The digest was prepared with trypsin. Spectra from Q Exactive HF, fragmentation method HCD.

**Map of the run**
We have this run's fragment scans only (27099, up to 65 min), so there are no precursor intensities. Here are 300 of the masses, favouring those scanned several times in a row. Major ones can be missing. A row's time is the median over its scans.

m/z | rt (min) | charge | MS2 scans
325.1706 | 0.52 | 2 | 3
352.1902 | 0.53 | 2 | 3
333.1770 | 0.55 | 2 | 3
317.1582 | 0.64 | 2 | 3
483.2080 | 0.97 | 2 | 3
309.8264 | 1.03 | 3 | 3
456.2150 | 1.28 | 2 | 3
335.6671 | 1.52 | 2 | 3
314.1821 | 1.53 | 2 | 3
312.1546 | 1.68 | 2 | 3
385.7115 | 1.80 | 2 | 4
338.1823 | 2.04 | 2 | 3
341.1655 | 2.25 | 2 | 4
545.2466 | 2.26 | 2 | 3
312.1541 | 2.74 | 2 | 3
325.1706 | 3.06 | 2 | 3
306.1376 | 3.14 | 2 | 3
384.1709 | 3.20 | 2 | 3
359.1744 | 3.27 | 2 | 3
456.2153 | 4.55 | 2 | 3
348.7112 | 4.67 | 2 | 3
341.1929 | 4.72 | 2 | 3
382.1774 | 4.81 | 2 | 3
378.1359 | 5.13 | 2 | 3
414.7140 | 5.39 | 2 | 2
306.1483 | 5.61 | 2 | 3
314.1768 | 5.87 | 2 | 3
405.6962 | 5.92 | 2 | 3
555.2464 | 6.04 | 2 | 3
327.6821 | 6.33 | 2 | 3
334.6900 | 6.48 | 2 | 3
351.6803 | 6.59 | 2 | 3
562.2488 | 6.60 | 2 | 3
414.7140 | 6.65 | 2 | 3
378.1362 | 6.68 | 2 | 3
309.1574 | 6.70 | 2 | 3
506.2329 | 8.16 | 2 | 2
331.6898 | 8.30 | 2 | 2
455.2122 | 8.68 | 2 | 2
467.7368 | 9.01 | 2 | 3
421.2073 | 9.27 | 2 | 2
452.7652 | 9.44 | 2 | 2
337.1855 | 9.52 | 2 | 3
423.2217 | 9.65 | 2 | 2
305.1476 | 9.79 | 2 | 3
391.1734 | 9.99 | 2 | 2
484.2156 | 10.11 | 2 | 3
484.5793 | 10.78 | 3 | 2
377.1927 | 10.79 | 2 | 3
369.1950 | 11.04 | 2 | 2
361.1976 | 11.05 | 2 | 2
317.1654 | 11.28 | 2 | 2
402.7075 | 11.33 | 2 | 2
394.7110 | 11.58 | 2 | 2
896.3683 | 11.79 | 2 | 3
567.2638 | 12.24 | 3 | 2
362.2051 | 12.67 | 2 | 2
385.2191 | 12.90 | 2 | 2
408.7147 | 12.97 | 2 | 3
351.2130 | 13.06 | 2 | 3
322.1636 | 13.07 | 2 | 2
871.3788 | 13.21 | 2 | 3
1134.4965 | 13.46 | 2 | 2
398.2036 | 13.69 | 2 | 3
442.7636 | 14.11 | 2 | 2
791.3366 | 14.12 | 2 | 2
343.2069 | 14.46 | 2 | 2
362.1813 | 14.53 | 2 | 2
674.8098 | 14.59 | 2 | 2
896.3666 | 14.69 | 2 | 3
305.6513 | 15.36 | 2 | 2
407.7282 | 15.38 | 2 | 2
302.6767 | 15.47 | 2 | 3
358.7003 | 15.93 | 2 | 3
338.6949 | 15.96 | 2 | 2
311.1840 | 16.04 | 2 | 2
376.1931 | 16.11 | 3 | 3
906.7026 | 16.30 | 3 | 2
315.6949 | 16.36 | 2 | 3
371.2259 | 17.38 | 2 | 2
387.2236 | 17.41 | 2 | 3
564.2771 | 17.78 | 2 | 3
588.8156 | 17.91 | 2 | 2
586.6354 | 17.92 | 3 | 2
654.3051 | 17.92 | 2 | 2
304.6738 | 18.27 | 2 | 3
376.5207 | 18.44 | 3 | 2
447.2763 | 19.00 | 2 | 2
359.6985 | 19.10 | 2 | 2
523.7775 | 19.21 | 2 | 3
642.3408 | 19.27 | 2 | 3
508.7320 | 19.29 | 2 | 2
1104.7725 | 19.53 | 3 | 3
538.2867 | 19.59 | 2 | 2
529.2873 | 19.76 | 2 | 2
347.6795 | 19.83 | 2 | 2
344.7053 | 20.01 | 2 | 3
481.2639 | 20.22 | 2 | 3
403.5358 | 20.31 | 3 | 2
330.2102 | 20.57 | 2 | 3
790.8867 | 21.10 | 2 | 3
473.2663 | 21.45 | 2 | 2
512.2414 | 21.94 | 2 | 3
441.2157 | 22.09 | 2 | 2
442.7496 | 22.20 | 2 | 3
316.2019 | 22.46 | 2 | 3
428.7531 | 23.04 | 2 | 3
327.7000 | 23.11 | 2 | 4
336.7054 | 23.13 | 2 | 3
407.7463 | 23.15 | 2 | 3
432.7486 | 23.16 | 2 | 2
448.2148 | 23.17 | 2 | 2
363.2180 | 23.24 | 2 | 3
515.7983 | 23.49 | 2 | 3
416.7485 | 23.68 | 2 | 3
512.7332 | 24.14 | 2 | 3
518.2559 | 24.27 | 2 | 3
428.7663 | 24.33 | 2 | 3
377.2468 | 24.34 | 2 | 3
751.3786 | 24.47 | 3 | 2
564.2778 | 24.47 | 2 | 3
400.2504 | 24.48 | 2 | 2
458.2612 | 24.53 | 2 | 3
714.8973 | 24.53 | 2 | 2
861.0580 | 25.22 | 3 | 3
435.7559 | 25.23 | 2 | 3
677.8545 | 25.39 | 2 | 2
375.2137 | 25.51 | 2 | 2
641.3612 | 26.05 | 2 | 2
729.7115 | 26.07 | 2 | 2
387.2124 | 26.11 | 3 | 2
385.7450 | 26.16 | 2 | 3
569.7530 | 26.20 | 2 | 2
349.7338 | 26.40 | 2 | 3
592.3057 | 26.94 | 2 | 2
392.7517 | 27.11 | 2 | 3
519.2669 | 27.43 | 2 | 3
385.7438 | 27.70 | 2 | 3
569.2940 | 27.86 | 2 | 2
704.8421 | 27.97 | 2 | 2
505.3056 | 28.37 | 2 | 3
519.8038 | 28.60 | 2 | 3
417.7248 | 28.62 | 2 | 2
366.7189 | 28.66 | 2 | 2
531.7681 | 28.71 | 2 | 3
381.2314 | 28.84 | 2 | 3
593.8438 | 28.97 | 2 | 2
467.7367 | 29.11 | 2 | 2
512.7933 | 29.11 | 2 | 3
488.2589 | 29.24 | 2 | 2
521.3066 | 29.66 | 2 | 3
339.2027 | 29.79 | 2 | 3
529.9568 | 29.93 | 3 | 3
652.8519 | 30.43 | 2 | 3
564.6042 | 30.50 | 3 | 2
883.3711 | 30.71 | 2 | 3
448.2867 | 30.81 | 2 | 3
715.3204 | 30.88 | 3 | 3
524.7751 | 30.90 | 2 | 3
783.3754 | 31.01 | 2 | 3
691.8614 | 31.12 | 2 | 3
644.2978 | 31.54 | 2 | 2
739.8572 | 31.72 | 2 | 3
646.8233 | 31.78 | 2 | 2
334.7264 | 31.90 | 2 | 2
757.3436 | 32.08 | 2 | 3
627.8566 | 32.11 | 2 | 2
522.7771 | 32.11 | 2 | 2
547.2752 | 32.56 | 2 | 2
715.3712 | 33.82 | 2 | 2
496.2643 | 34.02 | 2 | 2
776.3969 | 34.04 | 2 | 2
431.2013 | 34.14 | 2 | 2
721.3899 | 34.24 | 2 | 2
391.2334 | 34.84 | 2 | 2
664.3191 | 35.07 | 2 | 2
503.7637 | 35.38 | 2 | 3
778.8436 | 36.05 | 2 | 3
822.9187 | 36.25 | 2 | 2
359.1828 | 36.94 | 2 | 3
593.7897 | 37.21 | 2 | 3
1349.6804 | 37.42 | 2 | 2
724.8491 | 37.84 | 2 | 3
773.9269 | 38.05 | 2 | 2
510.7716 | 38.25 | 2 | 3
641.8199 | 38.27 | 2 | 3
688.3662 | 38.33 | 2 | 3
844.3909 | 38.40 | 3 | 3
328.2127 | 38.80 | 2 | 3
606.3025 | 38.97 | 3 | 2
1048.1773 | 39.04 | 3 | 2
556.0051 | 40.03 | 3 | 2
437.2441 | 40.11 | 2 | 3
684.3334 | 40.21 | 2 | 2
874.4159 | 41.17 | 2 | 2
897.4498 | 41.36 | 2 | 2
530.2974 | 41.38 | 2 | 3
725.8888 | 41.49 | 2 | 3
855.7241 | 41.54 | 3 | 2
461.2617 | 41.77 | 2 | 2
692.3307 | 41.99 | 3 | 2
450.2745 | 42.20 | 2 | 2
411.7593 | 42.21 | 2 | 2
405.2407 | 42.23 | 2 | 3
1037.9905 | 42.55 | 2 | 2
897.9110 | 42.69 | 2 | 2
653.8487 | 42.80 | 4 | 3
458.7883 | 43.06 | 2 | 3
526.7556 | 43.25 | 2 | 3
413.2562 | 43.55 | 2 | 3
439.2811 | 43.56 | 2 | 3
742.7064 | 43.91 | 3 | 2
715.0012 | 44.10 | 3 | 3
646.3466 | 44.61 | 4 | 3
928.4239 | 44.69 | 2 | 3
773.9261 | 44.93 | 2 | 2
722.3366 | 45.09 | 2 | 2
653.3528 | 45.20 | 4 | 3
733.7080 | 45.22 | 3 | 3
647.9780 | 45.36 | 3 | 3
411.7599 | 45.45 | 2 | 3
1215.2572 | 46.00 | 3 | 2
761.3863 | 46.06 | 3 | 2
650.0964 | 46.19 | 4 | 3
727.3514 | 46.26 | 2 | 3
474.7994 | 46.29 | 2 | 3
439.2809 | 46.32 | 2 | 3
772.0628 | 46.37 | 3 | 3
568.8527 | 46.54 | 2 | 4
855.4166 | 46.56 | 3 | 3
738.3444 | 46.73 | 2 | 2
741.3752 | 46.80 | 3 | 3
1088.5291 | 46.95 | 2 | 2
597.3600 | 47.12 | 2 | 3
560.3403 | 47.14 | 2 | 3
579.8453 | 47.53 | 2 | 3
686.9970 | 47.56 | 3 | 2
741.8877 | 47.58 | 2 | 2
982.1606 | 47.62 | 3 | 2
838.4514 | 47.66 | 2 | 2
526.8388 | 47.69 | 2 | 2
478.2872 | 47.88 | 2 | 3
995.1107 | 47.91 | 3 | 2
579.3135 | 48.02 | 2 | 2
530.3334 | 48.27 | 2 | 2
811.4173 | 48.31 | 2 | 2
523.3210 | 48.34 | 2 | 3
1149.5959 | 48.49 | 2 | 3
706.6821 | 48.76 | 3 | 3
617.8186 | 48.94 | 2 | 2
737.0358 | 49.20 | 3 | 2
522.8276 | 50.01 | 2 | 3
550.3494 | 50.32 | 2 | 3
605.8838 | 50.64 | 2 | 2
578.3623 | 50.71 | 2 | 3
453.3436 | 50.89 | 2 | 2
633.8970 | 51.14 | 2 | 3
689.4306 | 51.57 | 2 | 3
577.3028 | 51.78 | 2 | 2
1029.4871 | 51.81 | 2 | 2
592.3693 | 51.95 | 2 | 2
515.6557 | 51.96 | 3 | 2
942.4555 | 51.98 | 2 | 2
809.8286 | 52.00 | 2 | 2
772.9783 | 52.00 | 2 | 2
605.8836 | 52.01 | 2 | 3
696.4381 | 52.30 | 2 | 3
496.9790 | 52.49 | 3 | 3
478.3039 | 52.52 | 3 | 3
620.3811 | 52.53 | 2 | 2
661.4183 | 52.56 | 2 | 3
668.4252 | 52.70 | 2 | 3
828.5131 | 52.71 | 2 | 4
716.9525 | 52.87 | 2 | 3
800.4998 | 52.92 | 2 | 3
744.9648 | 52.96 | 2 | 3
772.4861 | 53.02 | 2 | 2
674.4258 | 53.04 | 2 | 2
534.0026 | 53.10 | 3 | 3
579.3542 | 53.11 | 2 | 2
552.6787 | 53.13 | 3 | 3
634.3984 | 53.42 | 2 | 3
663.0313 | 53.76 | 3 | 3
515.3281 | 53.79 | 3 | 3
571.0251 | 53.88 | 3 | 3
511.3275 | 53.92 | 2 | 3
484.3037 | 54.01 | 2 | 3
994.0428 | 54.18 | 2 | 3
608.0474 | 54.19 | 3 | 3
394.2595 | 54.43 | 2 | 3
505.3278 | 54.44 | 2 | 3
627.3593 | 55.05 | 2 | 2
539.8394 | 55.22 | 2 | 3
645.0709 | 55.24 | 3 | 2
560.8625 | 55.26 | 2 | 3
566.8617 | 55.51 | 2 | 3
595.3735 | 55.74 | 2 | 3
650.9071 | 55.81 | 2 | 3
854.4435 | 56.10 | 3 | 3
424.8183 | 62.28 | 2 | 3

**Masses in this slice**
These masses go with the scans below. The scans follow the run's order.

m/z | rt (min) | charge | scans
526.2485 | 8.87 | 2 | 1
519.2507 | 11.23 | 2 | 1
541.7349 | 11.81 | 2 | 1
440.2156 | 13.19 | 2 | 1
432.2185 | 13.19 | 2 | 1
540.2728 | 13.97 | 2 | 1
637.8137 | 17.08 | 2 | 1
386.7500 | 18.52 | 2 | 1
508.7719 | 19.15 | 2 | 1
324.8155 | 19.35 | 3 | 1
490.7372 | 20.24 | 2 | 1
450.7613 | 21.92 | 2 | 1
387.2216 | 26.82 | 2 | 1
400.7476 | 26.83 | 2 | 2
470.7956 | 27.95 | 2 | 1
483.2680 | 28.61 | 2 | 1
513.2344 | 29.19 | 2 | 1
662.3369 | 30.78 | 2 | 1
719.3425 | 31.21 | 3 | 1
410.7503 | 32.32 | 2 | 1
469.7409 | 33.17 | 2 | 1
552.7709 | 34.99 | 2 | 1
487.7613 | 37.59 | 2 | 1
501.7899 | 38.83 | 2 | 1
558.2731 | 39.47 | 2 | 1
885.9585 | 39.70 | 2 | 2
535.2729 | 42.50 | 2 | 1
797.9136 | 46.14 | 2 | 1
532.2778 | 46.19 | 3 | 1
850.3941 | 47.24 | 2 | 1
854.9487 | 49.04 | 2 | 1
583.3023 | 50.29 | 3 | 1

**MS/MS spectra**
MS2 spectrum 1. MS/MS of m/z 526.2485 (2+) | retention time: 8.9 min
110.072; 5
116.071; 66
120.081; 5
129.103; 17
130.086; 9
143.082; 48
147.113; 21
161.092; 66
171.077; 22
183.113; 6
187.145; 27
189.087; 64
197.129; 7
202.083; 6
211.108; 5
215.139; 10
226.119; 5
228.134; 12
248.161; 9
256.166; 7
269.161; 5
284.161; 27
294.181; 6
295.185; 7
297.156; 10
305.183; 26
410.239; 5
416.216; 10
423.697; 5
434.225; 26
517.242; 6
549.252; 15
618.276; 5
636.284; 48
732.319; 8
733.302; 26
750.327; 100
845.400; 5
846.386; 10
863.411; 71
Best match: STLNSDEGTK
Confidence in the match: very high
Peaks accounted for: y7+ 750.33; y8+ 863.41; a2+ 161.09; b2+ 189.09; y6+ 636.28; b3-H2O+ 284.16; internal-TL-CO 187.15; y3+ 305.18; y4+ 434.23; y7-NH3+ 733.30; b2-H2O+ 171.08; y1+ 147.11; y1-H2O+ 129.10; y5+ 549.25; internal-LN 228.13; y8-NH3+ 846.39; b4+ 416.22; internal-TL 215.14; y2+ 248.16; y1-NH3+ 130.09; y7-H2O+ 732.32; internal-TL-H2O 197.13; internal-NS 202.08; precursor-H2O++ 517.24; y8-NH3++ 423.70; y8-H2O+ 845.40; b6+ 618.28

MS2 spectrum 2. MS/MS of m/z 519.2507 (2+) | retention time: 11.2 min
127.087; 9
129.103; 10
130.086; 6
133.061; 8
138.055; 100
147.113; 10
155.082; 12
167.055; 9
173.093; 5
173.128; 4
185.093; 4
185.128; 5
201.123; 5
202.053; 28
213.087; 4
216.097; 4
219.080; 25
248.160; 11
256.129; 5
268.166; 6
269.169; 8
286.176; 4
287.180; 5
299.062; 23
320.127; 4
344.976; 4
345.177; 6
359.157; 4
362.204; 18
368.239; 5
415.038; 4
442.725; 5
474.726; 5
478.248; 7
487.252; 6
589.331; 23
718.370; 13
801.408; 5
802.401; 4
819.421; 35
Best match: AM[Oxidation]TEAGVNTK
Confidence in the match: very high
Peaks accounted for: y8+ 819.42; b2+ 219.08; y6+ 589.33; y3+ 362.20; y7+ 718.37; b2-CH4SO+ 155.08; y2+ 248.16; y1-H2O+ 129.10; y1+ 147.11; y1-NH3+ 130.09; y3-NH3+ 345.18; precursor-CH4SO++ 487.25; y8-H2O+ 801.41; y9-H2O++ 474.73; b3-CH4SO+ 256.13; b3+ 320.13; internal-TEAG 359.16; y8-NH3+ 802.40

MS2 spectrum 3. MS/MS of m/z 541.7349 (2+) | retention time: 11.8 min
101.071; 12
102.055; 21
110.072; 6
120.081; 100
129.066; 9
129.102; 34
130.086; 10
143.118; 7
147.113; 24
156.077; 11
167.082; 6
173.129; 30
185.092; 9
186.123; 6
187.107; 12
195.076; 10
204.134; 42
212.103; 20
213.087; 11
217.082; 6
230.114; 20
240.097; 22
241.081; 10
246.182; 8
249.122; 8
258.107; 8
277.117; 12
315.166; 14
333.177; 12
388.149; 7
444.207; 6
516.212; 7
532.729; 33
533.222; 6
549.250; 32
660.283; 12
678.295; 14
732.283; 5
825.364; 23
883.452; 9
Best match: QEFESEEGK
Confidence in the match: very high
Peaks accounted for: F immonium 120.08; y2+ 204.13; y1-H2O+ 129.10; precursor-H2O++ 532.73; y5+ 549.25; y1+ 147.11; y7+ 825.36; b2-H2O+ 240.10; E immonium 102.06; a2+ 230.11; y3-H2O+ 315.17; y6+ 678.30; y6-H2O+ 660.28; internal-EF 277.12; y3+ 333.18; a1+ 101.07; y2-NH3+ 187.11; b2-NH3+ 241.08; y1-NH3+ 130.09; internal-EF-CO 249.12; b2+ 258.11; b3-NH3+ 388.15; b4-H2O+ 516.21; y4-H2O+ 444.21; y2-H2O+ 186.12; internal-ES 217.08; precursor-NH3++ 533.22; b6-H2O+ 732.28

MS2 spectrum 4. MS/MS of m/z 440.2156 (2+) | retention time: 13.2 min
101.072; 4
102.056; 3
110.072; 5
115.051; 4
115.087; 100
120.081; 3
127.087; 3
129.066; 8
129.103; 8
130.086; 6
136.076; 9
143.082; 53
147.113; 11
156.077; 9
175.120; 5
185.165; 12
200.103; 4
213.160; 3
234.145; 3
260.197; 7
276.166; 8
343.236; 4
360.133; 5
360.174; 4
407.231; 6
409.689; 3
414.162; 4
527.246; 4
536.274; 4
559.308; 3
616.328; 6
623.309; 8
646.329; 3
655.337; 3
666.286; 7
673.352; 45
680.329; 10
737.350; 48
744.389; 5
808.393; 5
Best match: AAGGSEM[Oxidation]LK
Confidence in the match: very high
Peaks accounted for: a2+ 115.09; b2+ 143.08; y7+ 737.35; y7-CH4SO+ 673.35; y1+ 147.11; y6+ 680.33; y1-H2O+ 129.10; internal-AG 129.07; y5+ 623.31; y2+ 260.20; y1-NH3+ 130.09; y3+ 407.23; y6-CH4SO+ 616.33; y8-CH4SO+ 744.39; y8+ 808.39; y3-CH4SO+ 343.24; internal-GG 115.05; y4+ 536.27; internal-AG-CO 101.07; y7-H2O++ 360.17; b3+ 200.10; E immonium 102.06; y5-CH4SO+ 559.31

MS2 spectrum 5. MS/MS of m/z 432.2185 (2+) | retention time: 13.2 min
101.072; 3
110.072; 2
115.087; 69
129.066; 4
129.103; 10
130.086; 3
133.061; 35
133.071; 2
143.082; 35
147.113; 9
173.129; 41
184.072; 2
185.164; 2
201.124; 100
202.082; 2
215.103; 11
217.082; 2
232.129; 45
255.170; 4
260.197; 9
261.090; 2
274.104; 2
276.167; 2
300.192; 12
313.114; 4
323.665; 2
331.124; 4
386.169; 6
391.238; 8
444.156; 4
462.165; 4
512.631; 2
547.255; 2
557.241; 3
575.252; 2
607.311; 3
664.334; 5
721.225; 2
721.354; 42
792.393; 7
Against scan 4, this peptide measures about 15.99 Da lighter. Recurring here: that scan's b2+, y1+ and y2+. Shifted by that mass: scan 4's y3+ to 391.24, y5+ to 607.31, y6+ to 664.33, y7+ to 721.35, y8+ to 792.39.
Best match: AAGGSEMLK
Confidence in the match: very high
Peaks accounted for: a2+ 115.09; y7+ 721.35; b2+ 143.08; y1-H2O+ 129.10; y1+ 147.11; y2+ 260.20; y3+ 391.24; y8+ 792.39; y6+ 664.33; internal-GGSE 331.12; y1-NH3+ 130.09; y5+ 607.31; internal-GGS-H2O 184.07; internal-GGS 202.08; internal-GSE 274.10; y6-H2O++ 323.67

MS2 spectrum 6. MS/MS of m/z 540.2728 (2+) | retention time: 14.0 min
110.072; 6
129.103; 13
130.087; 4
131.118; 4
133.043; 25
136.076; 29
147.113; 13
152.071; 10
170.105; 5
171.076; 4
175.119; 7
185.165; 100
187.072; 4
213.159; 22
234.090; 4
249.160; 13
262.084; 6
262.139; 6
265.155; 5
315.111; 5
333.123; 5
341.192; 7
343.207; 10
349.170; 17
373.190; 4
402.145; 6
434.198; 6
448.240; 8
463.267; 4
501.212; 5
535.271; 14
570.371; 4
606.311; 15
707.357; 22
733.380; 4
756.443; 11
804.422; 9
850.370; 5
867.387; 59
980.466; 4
Best match: VIC[Carbamidomethyl]TASVSDK
Confidence in the match: very high
Peaks accounted for: a2+ 185.17; y8+ 867.39; C(cam) immonium 133.04; b2+ 213.16; y7+ 707.36; y3+ 349.17; y6+ 606.31; y5+ 535.27; y1-H2O+ 129.10; y1+ 147.11; y4+ 448.24; y8++ 434.20; internal-C[Carbamidomethyl]T 262.08; y2+ 262.14; internal-C[Carbamidomethyl]TA 333.12; internal-C[Carbamidomethyl]TA-H2O 315.11; internal-C[Carbamidomethyl]T-CO 234.09; y9+ 980.47; y1-NH3+ 130.09; b3+ 373.19

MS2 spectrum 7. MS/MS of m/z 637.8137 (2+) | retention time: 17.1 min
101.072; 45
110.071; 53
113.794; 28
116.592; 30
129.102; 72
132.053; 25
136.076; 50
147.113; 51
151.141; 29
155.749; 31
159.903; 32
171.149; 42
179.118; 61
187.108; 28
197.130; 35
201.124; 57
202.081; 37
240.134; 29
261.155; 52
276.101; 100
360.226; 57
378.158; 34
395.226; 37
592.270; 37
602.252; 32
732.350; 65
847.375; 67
Best match: LSNLDEDQVNK
Confidence in the match: very high
Peaks accounted for: y1-H2O+ 129.10; y7+ 847.38; y6+ 732.35; y3+ 360.23; b2+ 201.12; y2+ 261.16; y1+ 147.11; Q immonium 101.07

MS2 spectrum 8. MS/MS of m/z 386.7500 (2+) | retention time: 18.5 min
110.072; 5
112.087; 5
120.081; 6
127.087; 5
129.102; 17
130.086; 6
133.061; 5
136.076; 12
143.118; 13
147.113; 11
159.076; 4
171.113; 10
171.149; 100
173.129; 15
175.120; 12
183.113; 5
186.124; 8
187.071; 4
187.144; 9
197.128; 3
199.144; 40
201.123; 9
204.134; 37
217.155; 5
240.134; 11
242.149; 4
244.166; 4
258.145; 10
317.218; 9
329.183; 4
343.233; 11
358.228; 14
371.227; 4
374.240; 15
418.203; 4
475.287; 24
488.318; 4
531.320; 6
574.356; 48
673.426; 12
Best match: VVVTGIGK
Confidence in the match: very high
Peaks accounted for: a2+ 171.15; y6+ 574.36; b2+ 199.14; y2+ 204.13; y5+ 475.29; y1-H2O+ 129.10; internal-VT-CO 173.13; y4+ 374.24; internal-GI-CO 143.12; y7+ 673.43; internal-VTG-H2O 240.13; y1+ 147.11; internal-VTG 258.15; internal-GI 171.11; internal-VT 201.12; y3+ 317.22; y2-H2O+ 186.12; y1-NH3+ 130.09; internal-VT-H2O 183.11; internal-TG 159.08; internal-VTGI 371.23; internal-TGIG 329.18

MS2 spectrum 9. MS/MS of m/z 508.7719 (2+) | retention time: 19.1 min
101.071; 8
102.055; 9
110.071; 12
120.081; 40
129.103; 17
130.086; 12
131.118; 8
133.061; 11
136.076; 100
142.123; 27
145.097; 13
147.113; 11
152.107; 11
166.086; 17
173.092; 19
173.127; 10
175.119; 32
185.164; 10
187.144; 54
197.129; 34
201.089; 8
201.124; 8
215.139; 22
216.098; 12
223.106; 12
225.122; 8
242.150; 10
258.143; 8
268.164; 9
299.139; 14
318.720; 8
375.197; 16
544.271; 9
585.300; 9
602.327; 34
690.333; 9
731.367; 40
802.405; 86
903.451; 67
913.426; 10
Best match: ITAENIAER
Confidence in the match: very high
Peaks accounted for: y7+ 802.41; y8+ 903.45; a2+ 187.14; y6+ 731.37; b2-H2O+ 197.13; y5+ 602.33; y1+ 175.12; b2+ 215.14; internal-TA 173.09; y3+ 375.20; internal-TA-CO 145.10; y5-NH3+ 585.30; E immonium 102.06; b3-H2O+ 268.16; internal-AE 201.09

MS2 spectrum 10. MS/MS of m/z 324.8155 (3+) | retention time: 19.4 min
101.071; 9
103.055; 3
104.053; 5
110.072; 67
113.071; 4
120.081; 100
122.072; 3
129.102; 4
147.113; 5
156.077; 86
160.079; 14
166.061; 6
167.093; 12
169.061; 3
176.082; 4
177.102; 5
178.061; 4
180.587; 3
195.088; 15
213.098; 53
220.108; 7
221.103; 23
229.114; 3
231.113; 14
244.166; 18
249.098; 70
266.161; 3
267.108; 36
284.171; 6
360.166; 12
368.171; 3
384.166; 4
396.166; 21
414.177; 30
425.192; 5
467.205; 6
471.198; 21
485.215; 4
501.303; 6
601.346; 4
Best match: EHFAQFGH
Confidence in the match: very high
Peaks accounted for: F immonium 120.08; y1+ 156.08; b2-H2O+ 249.10; H immonium 110.07; y2+ 213.10; b2+ 267.11; b3+ 414.18; b3-H2O+ 396.17; y4-NH3+ 471.20; y2-H2O+ 195.09; y3+ 360.17; Q immonium 101.07; b4-H2O+ 467.21; b4+ 485.22; y3++ 180.59

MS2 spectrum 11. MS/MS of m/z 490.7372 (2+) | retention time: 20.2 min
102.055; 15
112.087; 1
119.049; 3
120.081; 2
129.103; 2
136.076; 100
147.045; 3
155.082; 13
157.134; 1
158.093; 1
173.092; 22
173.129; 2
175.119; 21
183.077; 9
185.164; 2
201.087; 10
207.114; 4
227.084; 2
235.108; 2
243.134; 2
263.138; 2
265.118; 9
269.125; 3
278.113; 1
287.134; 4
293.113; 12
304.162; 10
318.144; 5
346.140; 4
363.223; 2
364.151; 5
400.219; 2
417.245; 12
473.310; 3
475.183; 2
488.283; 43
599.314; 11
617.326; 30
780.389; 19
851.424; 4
Best match: EAYEALER
Confidence in the match: very high
Peaks accounted for: Y immonium 136.08; y4+ 488.28; y5+ 617.33; a2+ 173.09; y1+ 175.12; y6+ 780.39; a1+ 102.06; internal-YE 293.11; y3+ 417.25; y5-H2O+ 599.31; b2+ 201.09; y2+ 304.16; b2-H2O+ 183.08; internal-YE-CO 265.12; b3+ 364.15; internal-AY-CO 207.11; b3-H2O+ 346.14; y2-NH3+ 287.13; y7+ 851.42; b4-H2O+ 475.18; internal-AY 235.11; y3-NH3+ 400.22; internal-LE 243.13; y1-NH3+ 158.09; R-NH3 immonium 112.09

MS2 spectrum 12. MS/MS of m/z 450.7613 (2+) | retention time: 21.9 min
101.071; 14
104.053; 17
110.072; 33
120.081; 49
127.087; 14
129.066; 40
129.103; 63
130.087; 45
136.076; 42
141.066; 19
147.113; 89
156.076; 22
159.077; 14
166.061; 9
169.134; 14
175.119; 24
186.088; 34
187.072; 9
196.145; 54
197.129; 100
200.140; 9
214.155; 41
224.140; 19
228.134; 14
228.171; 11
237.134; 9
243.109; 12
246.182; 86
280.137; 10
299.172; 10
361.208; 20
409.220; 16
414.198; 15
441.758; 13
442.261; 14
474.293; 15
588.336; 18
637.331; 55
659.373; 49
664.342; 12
Best match: QIANLDVK
Confidence in the match: very high
Peaks accounted for: y1+ 147.11; y2+ 246.18; y1-H2O+ 129.10; b6-H2O+ 637.33; y6+ 659.37; y1-NH3+ 130.09; a2+ 214.16; internal-AN 186.09; y3+ 361.21; b2-H2O+ 224.14; y5+ 588.34; b4-H2O+ 409.22; internal-ANLD 414.20; y4+ 474.29; a1+ 101.07; internal-NL 228.13; precursor-H2O++ 13C 442.26; precursor-H2O++ 441.76; y2-H2O+ 228.17; internal-IAN 299.17; internal-NL-CO 200.14

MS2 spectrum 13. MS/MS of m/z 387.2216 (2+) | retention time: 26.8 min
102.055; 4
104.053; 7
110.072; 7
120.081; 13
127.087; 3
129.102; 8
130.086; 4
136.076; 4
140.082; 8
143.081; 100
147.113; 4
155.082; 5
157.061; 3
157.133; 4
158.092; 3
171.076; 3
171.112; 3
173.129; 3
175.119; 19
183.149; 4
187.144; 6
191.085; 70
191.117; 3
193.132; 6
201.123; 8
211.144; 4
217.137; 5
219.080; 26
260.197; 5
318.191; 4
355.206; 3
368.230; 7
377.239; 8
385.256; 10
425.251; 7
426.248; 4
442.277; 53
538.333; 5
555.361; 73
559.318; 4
Best match: SMLGPIR
Confidence in the match: very high
Peaks accounted for: y5+ 555.36; a2+ 191.09; y4+ 442.28; b2+ 219.08; y1+ 175.12; y3+ 385.26; y4-NH3+ 425.25; y3-NH3+ 368.23; M immonium 104.05; internal-GP 155.08; y5-NH3+ 538.33; internal-PI-CO 183.15; internal-PI 211.14; y1-NH3+ 158.09; internal-LG 171.11; internal-GP-CO 127.09

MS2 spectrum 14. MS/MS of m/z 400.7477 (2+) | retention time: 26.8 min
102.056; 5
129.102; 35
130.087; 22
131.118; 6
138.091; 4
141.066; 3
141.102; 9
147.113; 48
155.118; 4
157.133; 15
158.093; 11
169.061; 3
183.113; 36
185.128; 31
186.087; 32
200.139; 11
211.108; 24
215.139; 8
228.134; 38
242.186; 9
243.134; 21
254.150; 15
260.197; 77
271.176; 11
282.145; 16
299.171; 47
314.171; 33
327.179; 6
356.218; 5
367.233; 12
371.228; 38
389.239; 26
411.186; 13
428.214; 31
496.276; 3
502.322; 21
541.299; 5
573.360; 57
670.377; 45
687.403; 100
Best match: INALELK
Confidence in the match: very high
Peaks accounted for: y6+ 687.40; y2+ 260.20; y5+ 573.36; y1+ 147.11; b3+ 299.17; y6-NH3+ 670.38; b2+ 228.13; y3-H2O+ 371.23; y1-H2O+ 129.10; internal-ALE 314.17; internal-NA 186.09; internal-NALE 428.21; internal-AL 185.13; y3+ 389.24; b2-NH3+ 211.11; y1-NH3+ 130.09; internal-LE 243.13; y4+ 502.32; b3-NH3+ 282.15; internal-AL-CO 157.13; a2+ 200.14; a3+ 271.18; internal-NA-CO 158.09; y2-H2O+ 242.19; internal-LE-CO 215.14; b5+ 541.30; internal-LEL 356.22; E immonium 102.06

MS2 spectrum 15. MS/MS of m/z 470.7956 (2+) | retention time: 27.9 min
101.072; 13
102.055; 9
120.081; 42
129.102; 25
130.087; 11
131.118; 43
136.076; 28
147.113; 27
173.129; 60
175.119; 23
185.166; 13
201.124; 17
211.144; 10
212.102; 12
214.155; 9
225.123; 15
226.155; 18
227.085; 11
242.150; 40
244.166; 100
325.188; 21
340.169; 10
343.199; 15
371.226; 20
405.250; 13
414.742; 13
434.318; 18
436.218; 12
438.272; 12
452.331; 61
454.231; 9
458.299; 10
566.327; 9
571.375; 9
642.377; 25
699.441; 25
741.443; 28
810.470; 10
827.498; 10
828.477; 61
Best match: IQQITIPK
Confidence in the match: very high
Peaks accounted for: y2+ 244.17; b2+ 242.15; y1+ 147.11; y6+ 699.44; y1-H2O+ 129.10; internal-QIT-H2O 325.19; y2-H2O+ 226.16; b2-NH3+ 225.12; internal-QIT 343.20; y7-H2O++ 405.25; Q immonium 101.07; y1-NH3+ 130.09; y7+ 827.50; y4+ 458.30; y7-NH3+ 810.47; a2+ 214.16; b5-H2O+ 566.33

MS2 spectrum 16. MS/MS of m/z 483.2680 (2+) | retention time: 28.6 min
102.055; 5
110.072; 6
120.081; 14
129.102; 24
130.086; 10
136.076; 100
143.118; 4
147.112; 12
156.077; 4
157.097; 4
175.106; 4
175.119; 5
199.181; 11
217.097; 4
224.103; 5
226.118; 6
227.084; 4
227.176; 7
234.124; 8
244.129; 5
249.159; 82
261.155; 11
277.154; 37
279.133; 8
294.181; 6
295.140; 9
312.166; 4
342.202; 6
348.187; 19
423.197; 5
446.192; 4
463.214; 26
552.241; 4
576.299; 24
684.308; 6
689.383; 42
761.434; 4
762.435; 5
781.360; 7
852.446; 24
Best match: IYLIDSNK
Confidence in the match: very high
Peaks accounted for: Y immonium 136.08; a2+ 249.16; y6+ 689.38; b2+ 277.15; y4+ 463.21; y5+ 576.30; y1-H2O+ 129.10; y7+ 852.45; y3+ 348.19; y1+ 147.11; y2+ 261.16; internal-LI-CO 199.18; y1-NH3+ 130.09; internal-LI 227.18; internal-LID 342.20; y2-NH3+ 244.13; y4-NH3+ 446.19

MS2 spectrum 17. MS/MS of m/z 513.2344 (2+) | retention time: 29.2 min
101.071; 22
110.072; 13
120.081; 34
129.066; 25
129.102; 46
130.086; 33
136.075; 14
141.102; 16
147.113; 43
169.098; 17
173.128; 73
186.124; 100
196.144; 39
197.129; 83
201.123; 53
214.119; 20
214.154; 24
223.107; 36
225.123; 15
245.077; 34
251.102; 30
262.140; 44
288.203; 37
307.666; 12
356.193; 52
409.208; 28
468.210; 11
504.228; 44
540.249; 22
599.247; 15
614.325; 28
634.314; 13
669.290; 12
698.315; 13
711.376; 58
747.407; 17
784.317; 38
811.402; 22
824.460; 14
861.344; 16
Best match: QIDEMFDK
Confidence in the match: very high
Peaks accounted for: y1-H2O+ 129.10; precursor-H2O++ 504.23; y2+ 262.14; y1+ 147.11; y6+ 784.32; F immonium 120.08; y1-NH3+ 130.09; y3+ 409.21; a2+ 214.15; a1+ 101.07; y4+ 540.25; b7-H2O+ 861.34; b5-H2O+ 599.25; b2-NH3+ 225.12; y5+ 669.29; b4-H2O+ 468.21

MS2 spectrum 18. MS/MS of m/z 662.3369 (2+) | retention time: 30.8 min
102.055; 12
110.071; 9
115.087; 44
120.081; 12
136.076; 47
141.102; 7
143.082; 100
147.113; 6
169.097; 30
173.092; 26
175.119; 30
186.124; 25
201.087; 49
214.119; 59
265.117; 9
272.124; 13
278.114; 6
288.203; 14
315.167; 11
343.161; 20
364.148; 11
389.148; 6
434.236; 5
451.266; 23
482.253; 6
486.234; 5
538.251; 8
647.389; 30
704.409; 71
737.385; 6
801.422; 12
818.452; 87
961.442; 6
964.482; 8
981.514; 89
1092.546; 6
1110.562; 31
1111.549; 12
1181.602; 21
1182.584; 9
Best match: AAAEYNGPVYLR
Confidence in the match: very high
Peaks accounted for: b2+ 143.08; y8+ 981.51; y7+ 818.45; y6+ 704.41; b3+ 214.12; internal-AE 201.09; Y immonium 136.08; a2+ 115.09; y9+ 1110.56; y5+ 647.39; y1+ 175.12; internal-AE-CO 173.09; a3+ 186.12; y3+ 451.27; y10+ 1181.60; b4+ 343.16; y2+ 288.20; internal-AAE 272.12; y7-NH3+ 801.42; E immonium 102.06; a4+ 315.17; internal-AEY 364.15; y8-NH3+ 964.48; y9-H2O+ 1092.55; internal-YN 278.11; y3-NH3+ 434.24

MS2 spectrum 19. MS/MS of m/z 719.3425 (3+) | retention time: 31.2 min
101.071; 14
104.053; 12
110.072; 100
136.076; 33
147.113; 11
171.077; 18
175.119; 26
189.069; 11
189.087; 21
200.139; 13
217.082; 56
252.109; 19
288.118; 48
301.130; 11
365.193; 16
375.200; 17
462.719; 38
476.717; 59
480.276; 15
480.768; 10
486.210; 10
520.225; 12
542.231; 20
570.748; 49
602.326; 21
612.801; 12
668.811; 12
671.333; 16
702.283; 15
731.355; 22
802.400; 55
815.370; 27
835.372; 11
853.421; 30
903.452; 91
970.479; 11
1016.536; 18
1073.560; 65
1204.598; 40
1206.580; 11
Compared with scan 9, the neutral mass is about 1139.48 Da heavier. Shared peaks include that scan's y1+, y3+, y5+, y7+ and y8+.
Best match: TDAYHNIHMGITAENIAER
Confidence in the match: very high
Peaks accounted for: H immonium 110.07; y8+ 903.45; y10+ 1073.56; b8++ 476.72; b2+ 217.08; y7+ 802.40; b10++ 570.75; b3+ 288.12; y11+ 1204.60; Y immonium 136.08; y15++ 853.42; b7+ 815.37; y1+ 175.12; y5+ 602.33; a2+ 189.09; b9++ 542.23; internal-HN 252.11; y9+ 1016.54; y3+ 375.20; y12++ 671.33; internal-HNI 365.19; b6+ 702.28; M immonium 104.05; b12-H2O++ 668.81; y17++ 970.48; internal-YH 301.13; internal-MG 189.07; internal-AYHN 486.21

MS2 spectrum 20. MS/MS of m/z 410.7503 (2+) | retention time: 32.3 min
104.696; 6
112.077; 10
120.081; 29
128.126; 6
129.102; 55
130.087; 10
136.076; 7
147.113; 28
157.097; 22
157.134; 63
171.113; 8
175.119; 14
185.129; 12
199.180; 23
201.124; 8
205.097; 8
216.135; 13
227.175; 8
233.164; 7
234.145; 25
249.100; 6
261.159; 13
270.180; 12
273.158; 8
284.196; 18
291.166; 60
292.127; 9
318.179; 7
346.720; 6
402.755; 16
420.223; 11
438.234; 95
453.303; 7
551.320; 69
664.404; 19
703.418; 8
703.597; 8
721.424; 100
Best match: VGIIFGSK
Confidence in the match: very high
Peaks accounted for: y7+ 721.42; y4+ 438.23; y5+ 551.32; y3+ 291.17; a2+ 129.10; F immonium 120.08; y1+ 147.11; y2+ 234.15; internal-II-CO 199.18; b2+ 157.10; y6+ 664.40; internal-GII 284.20; y2-H2O+ 216.14; internal-IF 261.16; b3+ 270.18; y4-H2O+ 420.22; y1-NH3+ 130.09; internal-FGS 292.13; y3-H2O+ 273.16; internal-II 227.18; y7-H2O+ 703.42; internal-GI 171.11; internal-FG 205.10; internal-IFG 318.18; internal-IF-CO 233.16

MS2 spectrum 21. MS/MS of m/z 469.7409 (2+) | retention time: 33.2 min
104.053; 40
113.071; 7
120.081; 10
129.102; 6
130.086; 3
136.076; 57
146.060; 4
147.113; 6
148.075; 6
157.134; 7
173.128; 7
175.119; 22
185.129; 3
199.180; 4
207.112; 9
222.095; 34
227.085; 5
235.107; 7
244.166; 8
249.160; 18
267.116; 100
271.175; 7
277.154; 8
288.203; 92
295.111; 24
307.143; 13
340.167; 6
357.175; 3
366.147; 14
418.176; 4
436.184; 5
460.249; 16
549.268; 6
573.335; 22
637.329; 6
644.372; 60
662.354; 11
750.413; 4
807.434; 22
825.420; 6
Best match: MYAIGDIR
Confidence in the match: very high
Peaks accounted for: a2+ 267.12; y2+ 288.20; y6+ 644.37; Y immonium 136.08; M immonium 104.05; b2+ 295.11; y7+ 807.43; y1+ 175.12; y5+ 573.34; y4+ 460.25; b3+ 366.15; internal-YA-CO 207.11; internal-AI-CO 157.13; internal-YA 235.11; y2-NH3+ 271.18; internal-AI 185.13; internal-AIGD 357.18

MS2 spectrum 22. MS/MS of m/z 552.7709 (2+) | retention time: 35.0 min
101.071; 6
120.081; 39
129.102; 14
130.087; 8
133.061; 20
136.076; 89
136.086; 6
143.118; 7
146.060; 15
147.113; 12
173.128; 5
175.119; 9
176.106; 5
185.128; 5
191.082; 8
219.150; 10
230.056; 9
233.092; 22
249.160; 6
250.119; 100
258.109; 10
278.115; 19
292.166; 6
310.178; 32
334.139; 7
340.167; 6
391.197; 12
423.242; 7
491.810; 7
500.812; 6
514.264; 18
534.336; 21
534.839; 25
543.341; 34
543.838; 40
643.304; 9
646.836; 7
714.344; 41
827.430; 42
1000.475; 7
Best match: NYLAEGFYK
Confidence in the match: very high
Peaks accounted for: a2+ 250.12; Y immonium 136.08; y7+ 827.43; y6+ 714.34; F immonium 120.08; y2+ 310.18; b2+ 278.12; y4+ 514.26; y1-H2O+ 129.10; y1+ 147.11; b3+ 391.20; internal-AEG 258.11; y5+ 643.30; y1-NH3+ 130.09; internal-EGF 334.14; y2-H2O+ 292.17; internal-LA 185.13

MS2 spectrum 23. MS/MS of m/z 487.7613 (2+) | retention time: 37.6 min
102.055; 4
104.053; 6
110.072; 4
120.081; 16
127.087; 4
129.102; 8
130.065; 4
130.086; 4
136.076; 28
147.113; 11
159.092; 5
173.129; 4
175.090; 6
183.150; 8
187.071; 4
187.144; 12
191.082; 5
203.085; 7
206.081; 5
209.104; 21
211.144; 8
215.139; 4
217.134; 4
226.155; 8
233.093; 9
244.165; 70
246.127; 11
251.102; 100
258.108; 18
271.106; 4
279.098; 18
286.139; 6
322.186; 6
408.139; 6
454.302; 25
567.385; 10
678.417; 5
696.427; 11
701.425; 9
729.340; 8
Best match: DYEIPLPK
Confidence in the match: very high
Peaks accounted for: a2+ 251.10; y2+ 244.17; Y immonium 136.08; y4+ 454.30; b2+ 279.10; y1+ 147.11; y6+ 696.43; y5+ 567.39; y1-H2O+ 129.10; y2-H2O+ 226.16; internal-IP 211.14; internal-IP-CO 183.15; b3+ 408.14; y6-H2O+ 678.42; E immonium 102.06; y1-NH3+ 130.09

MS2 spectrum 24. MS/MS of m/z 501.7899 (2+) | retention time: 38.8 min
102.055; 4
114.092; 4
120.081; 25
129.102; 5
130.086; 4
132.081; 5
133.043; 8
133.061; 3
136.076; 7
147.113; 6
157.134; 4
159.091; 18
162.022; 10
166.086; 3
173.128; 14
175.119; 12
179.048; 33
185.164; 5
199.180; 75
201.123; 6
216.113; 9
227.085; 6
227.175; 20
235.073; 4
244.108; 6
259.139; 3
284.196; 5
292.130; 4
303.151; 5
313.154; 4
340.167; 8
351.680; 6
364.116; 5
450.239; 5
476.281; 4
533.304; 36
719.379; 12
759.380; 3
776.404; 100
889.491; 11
Best match: LLGWGTVTR
Confidence in the match: very high
Peaks accounted for: y7+ 776.40; a2+ 199.18; y5+ 533.30; b2+ 227.18; W immonium 159.09; internal-TV-CO 173.13; y6+ 719.38; y1+ 175.12; y8+ 889.49; internal-GW-CO 216.11; internal-GW 244.11; y6-NH3++ 351.68; internal-TV 201.12; b3+ 284.20; y4+ 476.28; y2-NH3+ 259.14; y7-NH3+ 759.38

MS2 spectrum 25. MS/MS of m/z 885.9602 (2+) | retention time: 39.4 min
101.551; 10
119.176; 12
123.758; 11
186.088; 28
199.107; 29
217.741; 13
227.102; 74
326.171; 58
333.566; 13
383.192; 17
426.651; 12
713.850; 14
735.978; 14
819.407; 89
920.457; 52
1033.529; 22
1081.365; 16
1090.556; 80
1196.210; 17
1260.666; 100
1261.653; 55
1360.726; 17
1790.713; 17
Best match: GQPEVGLGITPGFGGTQR
Confidence in the match: high
Peaks accounted for: y13+ 1260.67; y8+ 819.41; y11+ 1090.56; internal-PE 227.10; internal-PEV 326.17; y9+ 920.46; internal-TP 199.11; b2+ 186.09; y10+ 1033.53; internal-PEVG 383.19

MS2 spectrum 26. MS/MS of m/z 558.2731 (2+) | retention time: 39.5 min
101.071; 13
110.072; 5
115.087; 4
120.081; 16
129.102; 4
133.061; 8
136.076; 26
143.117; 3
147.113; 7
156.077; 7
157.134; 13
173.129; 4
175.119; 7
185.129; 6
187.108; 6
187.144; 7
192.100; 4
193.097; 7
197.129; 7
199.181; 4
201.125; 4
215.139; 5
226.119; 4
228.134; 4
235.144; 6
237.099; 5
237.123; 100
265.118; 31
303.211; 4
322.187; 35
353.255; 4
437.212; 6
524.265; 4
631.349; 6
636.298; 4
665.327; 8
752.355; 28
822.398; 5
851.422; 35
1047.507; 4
Best match: TYVSLDDFR
Confidence in the match: very high
Peaks accounted for: a2+ 237.12; y2+ 322.19; y7+ 851.42; b2+ 265.12; y6+ 752.36; Y immonium 136.08; F immonium 120.08; y5+ 665.33; y1+ 175.12; internal-VS 187.11; y3+ 437.21; internal-SL-CO 173.13; internal-SL 201.13

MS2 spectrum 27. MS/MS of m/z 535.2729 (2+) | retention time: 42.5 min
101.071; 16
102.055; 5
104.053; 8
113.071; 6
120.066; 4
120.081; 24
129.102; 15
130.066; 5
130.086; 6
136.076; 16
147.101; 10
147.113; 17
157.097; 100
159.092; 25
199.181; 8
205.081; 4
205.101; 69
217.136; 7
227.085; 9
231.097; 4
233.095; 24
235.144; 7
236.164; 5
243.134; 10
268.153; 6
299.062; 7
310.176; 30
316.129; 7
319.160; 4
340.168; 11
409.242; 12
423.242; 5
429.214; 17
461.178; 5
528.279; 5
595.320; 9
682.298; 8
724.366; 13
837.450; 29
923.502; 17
Best match: TMIEWVYK
Confidence in the match: very high
Peaks accounted for: a2+ 205.10; y2+ 310.18; y6+ 837.45; W immonium 159.09; b2+ 233.10; internal-IEW 429.21; y1+ 147.11; Y immonium 136.08; y1-H2O+ 129.10; y5+ 724.37; y3+ 409.24; internal-IE 243.13; y4+ 595.32; M immonium 104.05; internal-EW 316.13; y1-NH3+ 130.09; E immonium 102.06; internal-IEWV 528.28

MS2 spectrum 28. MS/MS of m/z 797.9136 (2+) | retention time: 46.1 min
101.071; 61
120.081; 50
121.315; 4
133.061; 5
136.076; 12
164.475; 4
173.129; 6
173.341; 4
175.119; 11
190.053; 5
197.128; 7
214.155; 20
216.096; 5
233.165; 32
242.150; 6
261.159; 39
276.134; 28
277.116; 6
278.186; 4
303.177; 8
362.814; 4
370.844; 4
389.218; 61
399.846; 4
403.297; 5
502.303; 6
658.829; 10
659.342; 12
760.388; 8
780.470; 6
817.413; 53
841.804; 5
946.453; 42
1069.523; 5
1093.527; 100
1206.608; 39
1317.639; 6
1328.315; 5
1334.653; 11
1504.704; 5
Best match: IFQIFEGTNEIQR
Confidence in the match: very high
Peaks accounted for: y9+ 1093.53; Q immonium 101.07; b3+ 389.22; y7+ 817.41; F immonium 120.08; y8+ 946.45; y10+ 1206.61; b2+ 261.16; a2+ 233.17; internal-FQ 276.13; internal-QI-CO 214.16; y5+ 659.34; y1+ 175.12; y11+ 1334.65; y11-H2O++ 658.83; y2+ 303.18; y6+ 760.39; internal-FE 277.12; internal-QI 242.15; b4+ 502.30; y11-NH3+ 1317.64; internal-TN 216.10

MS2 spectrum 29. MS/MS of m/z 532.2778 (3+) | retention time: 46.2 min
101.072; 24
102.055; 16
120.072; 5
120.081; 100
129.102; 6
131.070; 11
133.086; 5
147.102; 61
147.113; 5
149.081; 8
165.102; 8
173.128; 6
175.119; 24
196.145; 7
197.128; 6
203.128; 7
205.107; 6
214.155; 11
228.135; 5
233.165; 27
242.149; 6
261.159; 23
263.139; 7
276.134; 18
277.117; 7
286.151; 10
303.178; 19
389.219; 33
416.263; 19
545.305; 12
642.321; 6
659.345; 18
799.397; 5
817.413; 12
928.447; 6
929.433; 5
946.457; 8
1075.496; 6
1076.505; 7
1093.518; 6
Same neutral mass as scan 28, at another charge and at about the same time. The peaks in common include scan 28's b2+, b3+, y1+, y2+, y5+, y7+, y8+ and y9+.
Best match: IFQIFEGTNEIQR
Confidence in the match: very high
Peaks accounted for: F immonium 120.08; b3+ 389.22; a2+ 233.17; y1+ 175.12; Q immonium 101.07; b2+ 261.16; y3+ 416.26; y2+ 303.18; y5+ 659.35; internal-FQ 276.13; E immonium 102.06; y4+ 545.31; y7+ 817.41; internal-QI-CO 214.16; y2-NH3+ 286.15; y8+ 946.46; y9-NH3+ 1076.51; internal-FE 277.12; y9+ 1093.52; internal-QI 242.15; y5-NH3+ 642.32; y8-H2O+ 928.45; y7-H2O+ 799.40; y8-NH3+ 929.43

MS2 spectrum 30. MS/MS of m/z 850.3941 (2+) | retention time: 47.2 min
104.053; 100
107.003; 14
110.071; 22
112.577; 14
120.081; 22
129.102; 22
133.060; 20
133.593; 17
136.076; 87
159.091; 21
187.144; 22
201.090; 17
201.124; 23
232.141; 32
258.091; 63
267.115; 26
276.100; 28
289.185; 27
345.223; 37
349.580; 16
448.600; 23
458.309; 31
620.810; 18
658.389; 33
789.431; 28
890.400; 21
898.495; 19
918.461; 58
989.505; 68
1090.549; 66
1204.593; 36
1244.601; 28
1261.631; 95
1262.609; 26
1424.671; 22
Best match: GSMYGNTAEMAEILGR
Confidence in the match: very high
Peaks accounted for: M immonium 104.05; y12+ 1261.63; Y immonium 136.08; y9+ 989.51; y10+ 1090.55; b3-H2O+ 258.09; y8+ 918.46; y3+ 345.22; y11+ 1204.59; y6+ 658.39; y2+ 232.14; y4+ 458.31; y7+ 789.43; y12-NH3+ 1244.60; b3+ 276.10; y13+ 1424.67

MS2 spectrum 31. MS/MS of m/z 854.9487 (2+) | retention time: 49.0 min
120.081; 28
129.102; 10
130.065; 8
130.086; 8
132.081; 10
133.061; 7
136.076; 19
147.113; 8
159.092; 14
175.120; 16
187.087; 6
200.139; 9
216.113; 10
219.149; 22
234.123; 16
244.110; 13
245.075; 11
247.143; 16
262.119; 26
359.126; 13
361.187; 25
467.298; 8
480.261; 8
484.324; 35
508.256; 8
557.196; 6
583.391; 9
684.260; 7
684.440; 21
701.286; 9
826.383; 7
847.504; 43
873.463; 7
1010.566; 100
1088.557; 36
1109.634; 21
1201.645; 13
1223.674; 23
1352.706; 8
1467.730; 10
Best match: no reliable match

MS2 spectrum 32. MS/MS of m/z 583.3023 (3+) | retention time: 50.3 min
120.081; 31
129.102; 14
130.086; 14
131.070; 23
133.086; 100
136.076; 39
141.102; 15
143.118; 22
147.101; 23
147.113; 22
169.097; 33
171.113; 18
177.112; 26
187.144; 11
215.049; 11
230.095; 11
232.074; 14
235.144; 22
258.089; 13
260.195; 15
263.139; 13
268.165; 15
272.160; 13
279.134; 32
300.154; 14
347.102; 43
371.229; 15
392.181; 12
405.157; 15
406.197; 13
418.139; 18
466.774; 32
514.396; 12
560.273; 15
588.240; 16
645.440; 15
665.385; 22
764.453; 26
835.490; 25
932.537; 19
Best match: AC[Carbamidomethyl]DALGLDPAVYELLK
Confidence in the match: very high
Peaks accounted for: b3+ 347.10; Y immonium 136.08; y8++ 466.77; y6+ 764.45; y7+ 835.49; y5+ 665.39; y1+ 147.11; y8+ 932.54; b4+ 418.14; b6+ 588.24; y2+ 260.20; internal-PAVYE 560.27; internal-PAV 268.17; b2+ 232.07; y1-NH3+ 130.09; internal-DAL 300.15; y1-H2O+ 129.10; internal-YEL 406.20; internal-VYE 392.18; y3++ 187.14

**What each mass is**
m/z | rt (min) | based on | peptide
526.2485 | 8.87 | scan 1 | STLNSDEGTK
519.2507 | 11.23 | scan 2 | AM[Oxidation]TEAGVNTK
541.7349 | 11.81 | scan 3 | QEFESEEGK
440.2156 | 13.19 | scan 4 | AAGGSEM[Oxidation]LK
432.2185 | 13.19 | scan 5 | AAGGSEMLK
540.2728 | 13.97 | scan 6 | VIC[Carbamidomethyl]TASVSDK
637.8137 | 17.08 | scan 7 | LSNLDEDQVNK
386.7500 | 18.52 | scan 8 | VVVTGIGK
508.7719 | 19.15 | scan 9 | ITAENIAER
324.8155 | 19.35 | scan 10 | EHFAQFGH
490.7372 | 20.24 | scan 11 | EAYEALER
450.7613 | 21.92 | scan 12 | QIANLDVK
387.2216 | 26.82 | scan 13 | SMLGPIR
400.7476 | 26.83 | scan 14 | INALELK
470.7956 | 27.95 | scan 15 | IQQITIPK
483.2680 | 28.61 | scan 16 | IYLIDSNK
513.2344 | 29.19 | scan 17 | QIDEMFDK
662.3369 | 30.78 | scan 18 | AAAEYNGPVYLR
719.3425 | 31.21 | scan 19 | TDAYHNIHMGITAENIAER
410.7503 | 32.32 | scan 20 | VGIIFGSK
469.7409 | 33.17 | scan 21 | MYAIGDIR
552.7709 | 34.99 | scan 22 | NYLAEGFYK
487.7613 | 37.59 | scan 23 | DYEIPLPK
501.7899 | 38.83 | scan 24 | LLGWGTVTR
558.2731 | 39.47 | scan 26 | TYVSLDDFR
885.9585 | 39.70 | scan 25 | GQPEVGLGITPGFGGTQR
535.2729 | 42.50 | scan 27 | TMIEWVYK
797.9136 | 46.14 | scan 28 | IFQIFEGTNEIQR
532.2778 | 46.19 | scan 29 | IFQIFEGTNEIQR
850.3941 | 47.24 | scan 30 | GSMYGNTAEMAEILGR
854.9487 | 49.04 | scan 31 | not assigned
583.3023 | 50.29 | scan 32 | AC[Carbamidomethyl]DALGLDPAVYELLK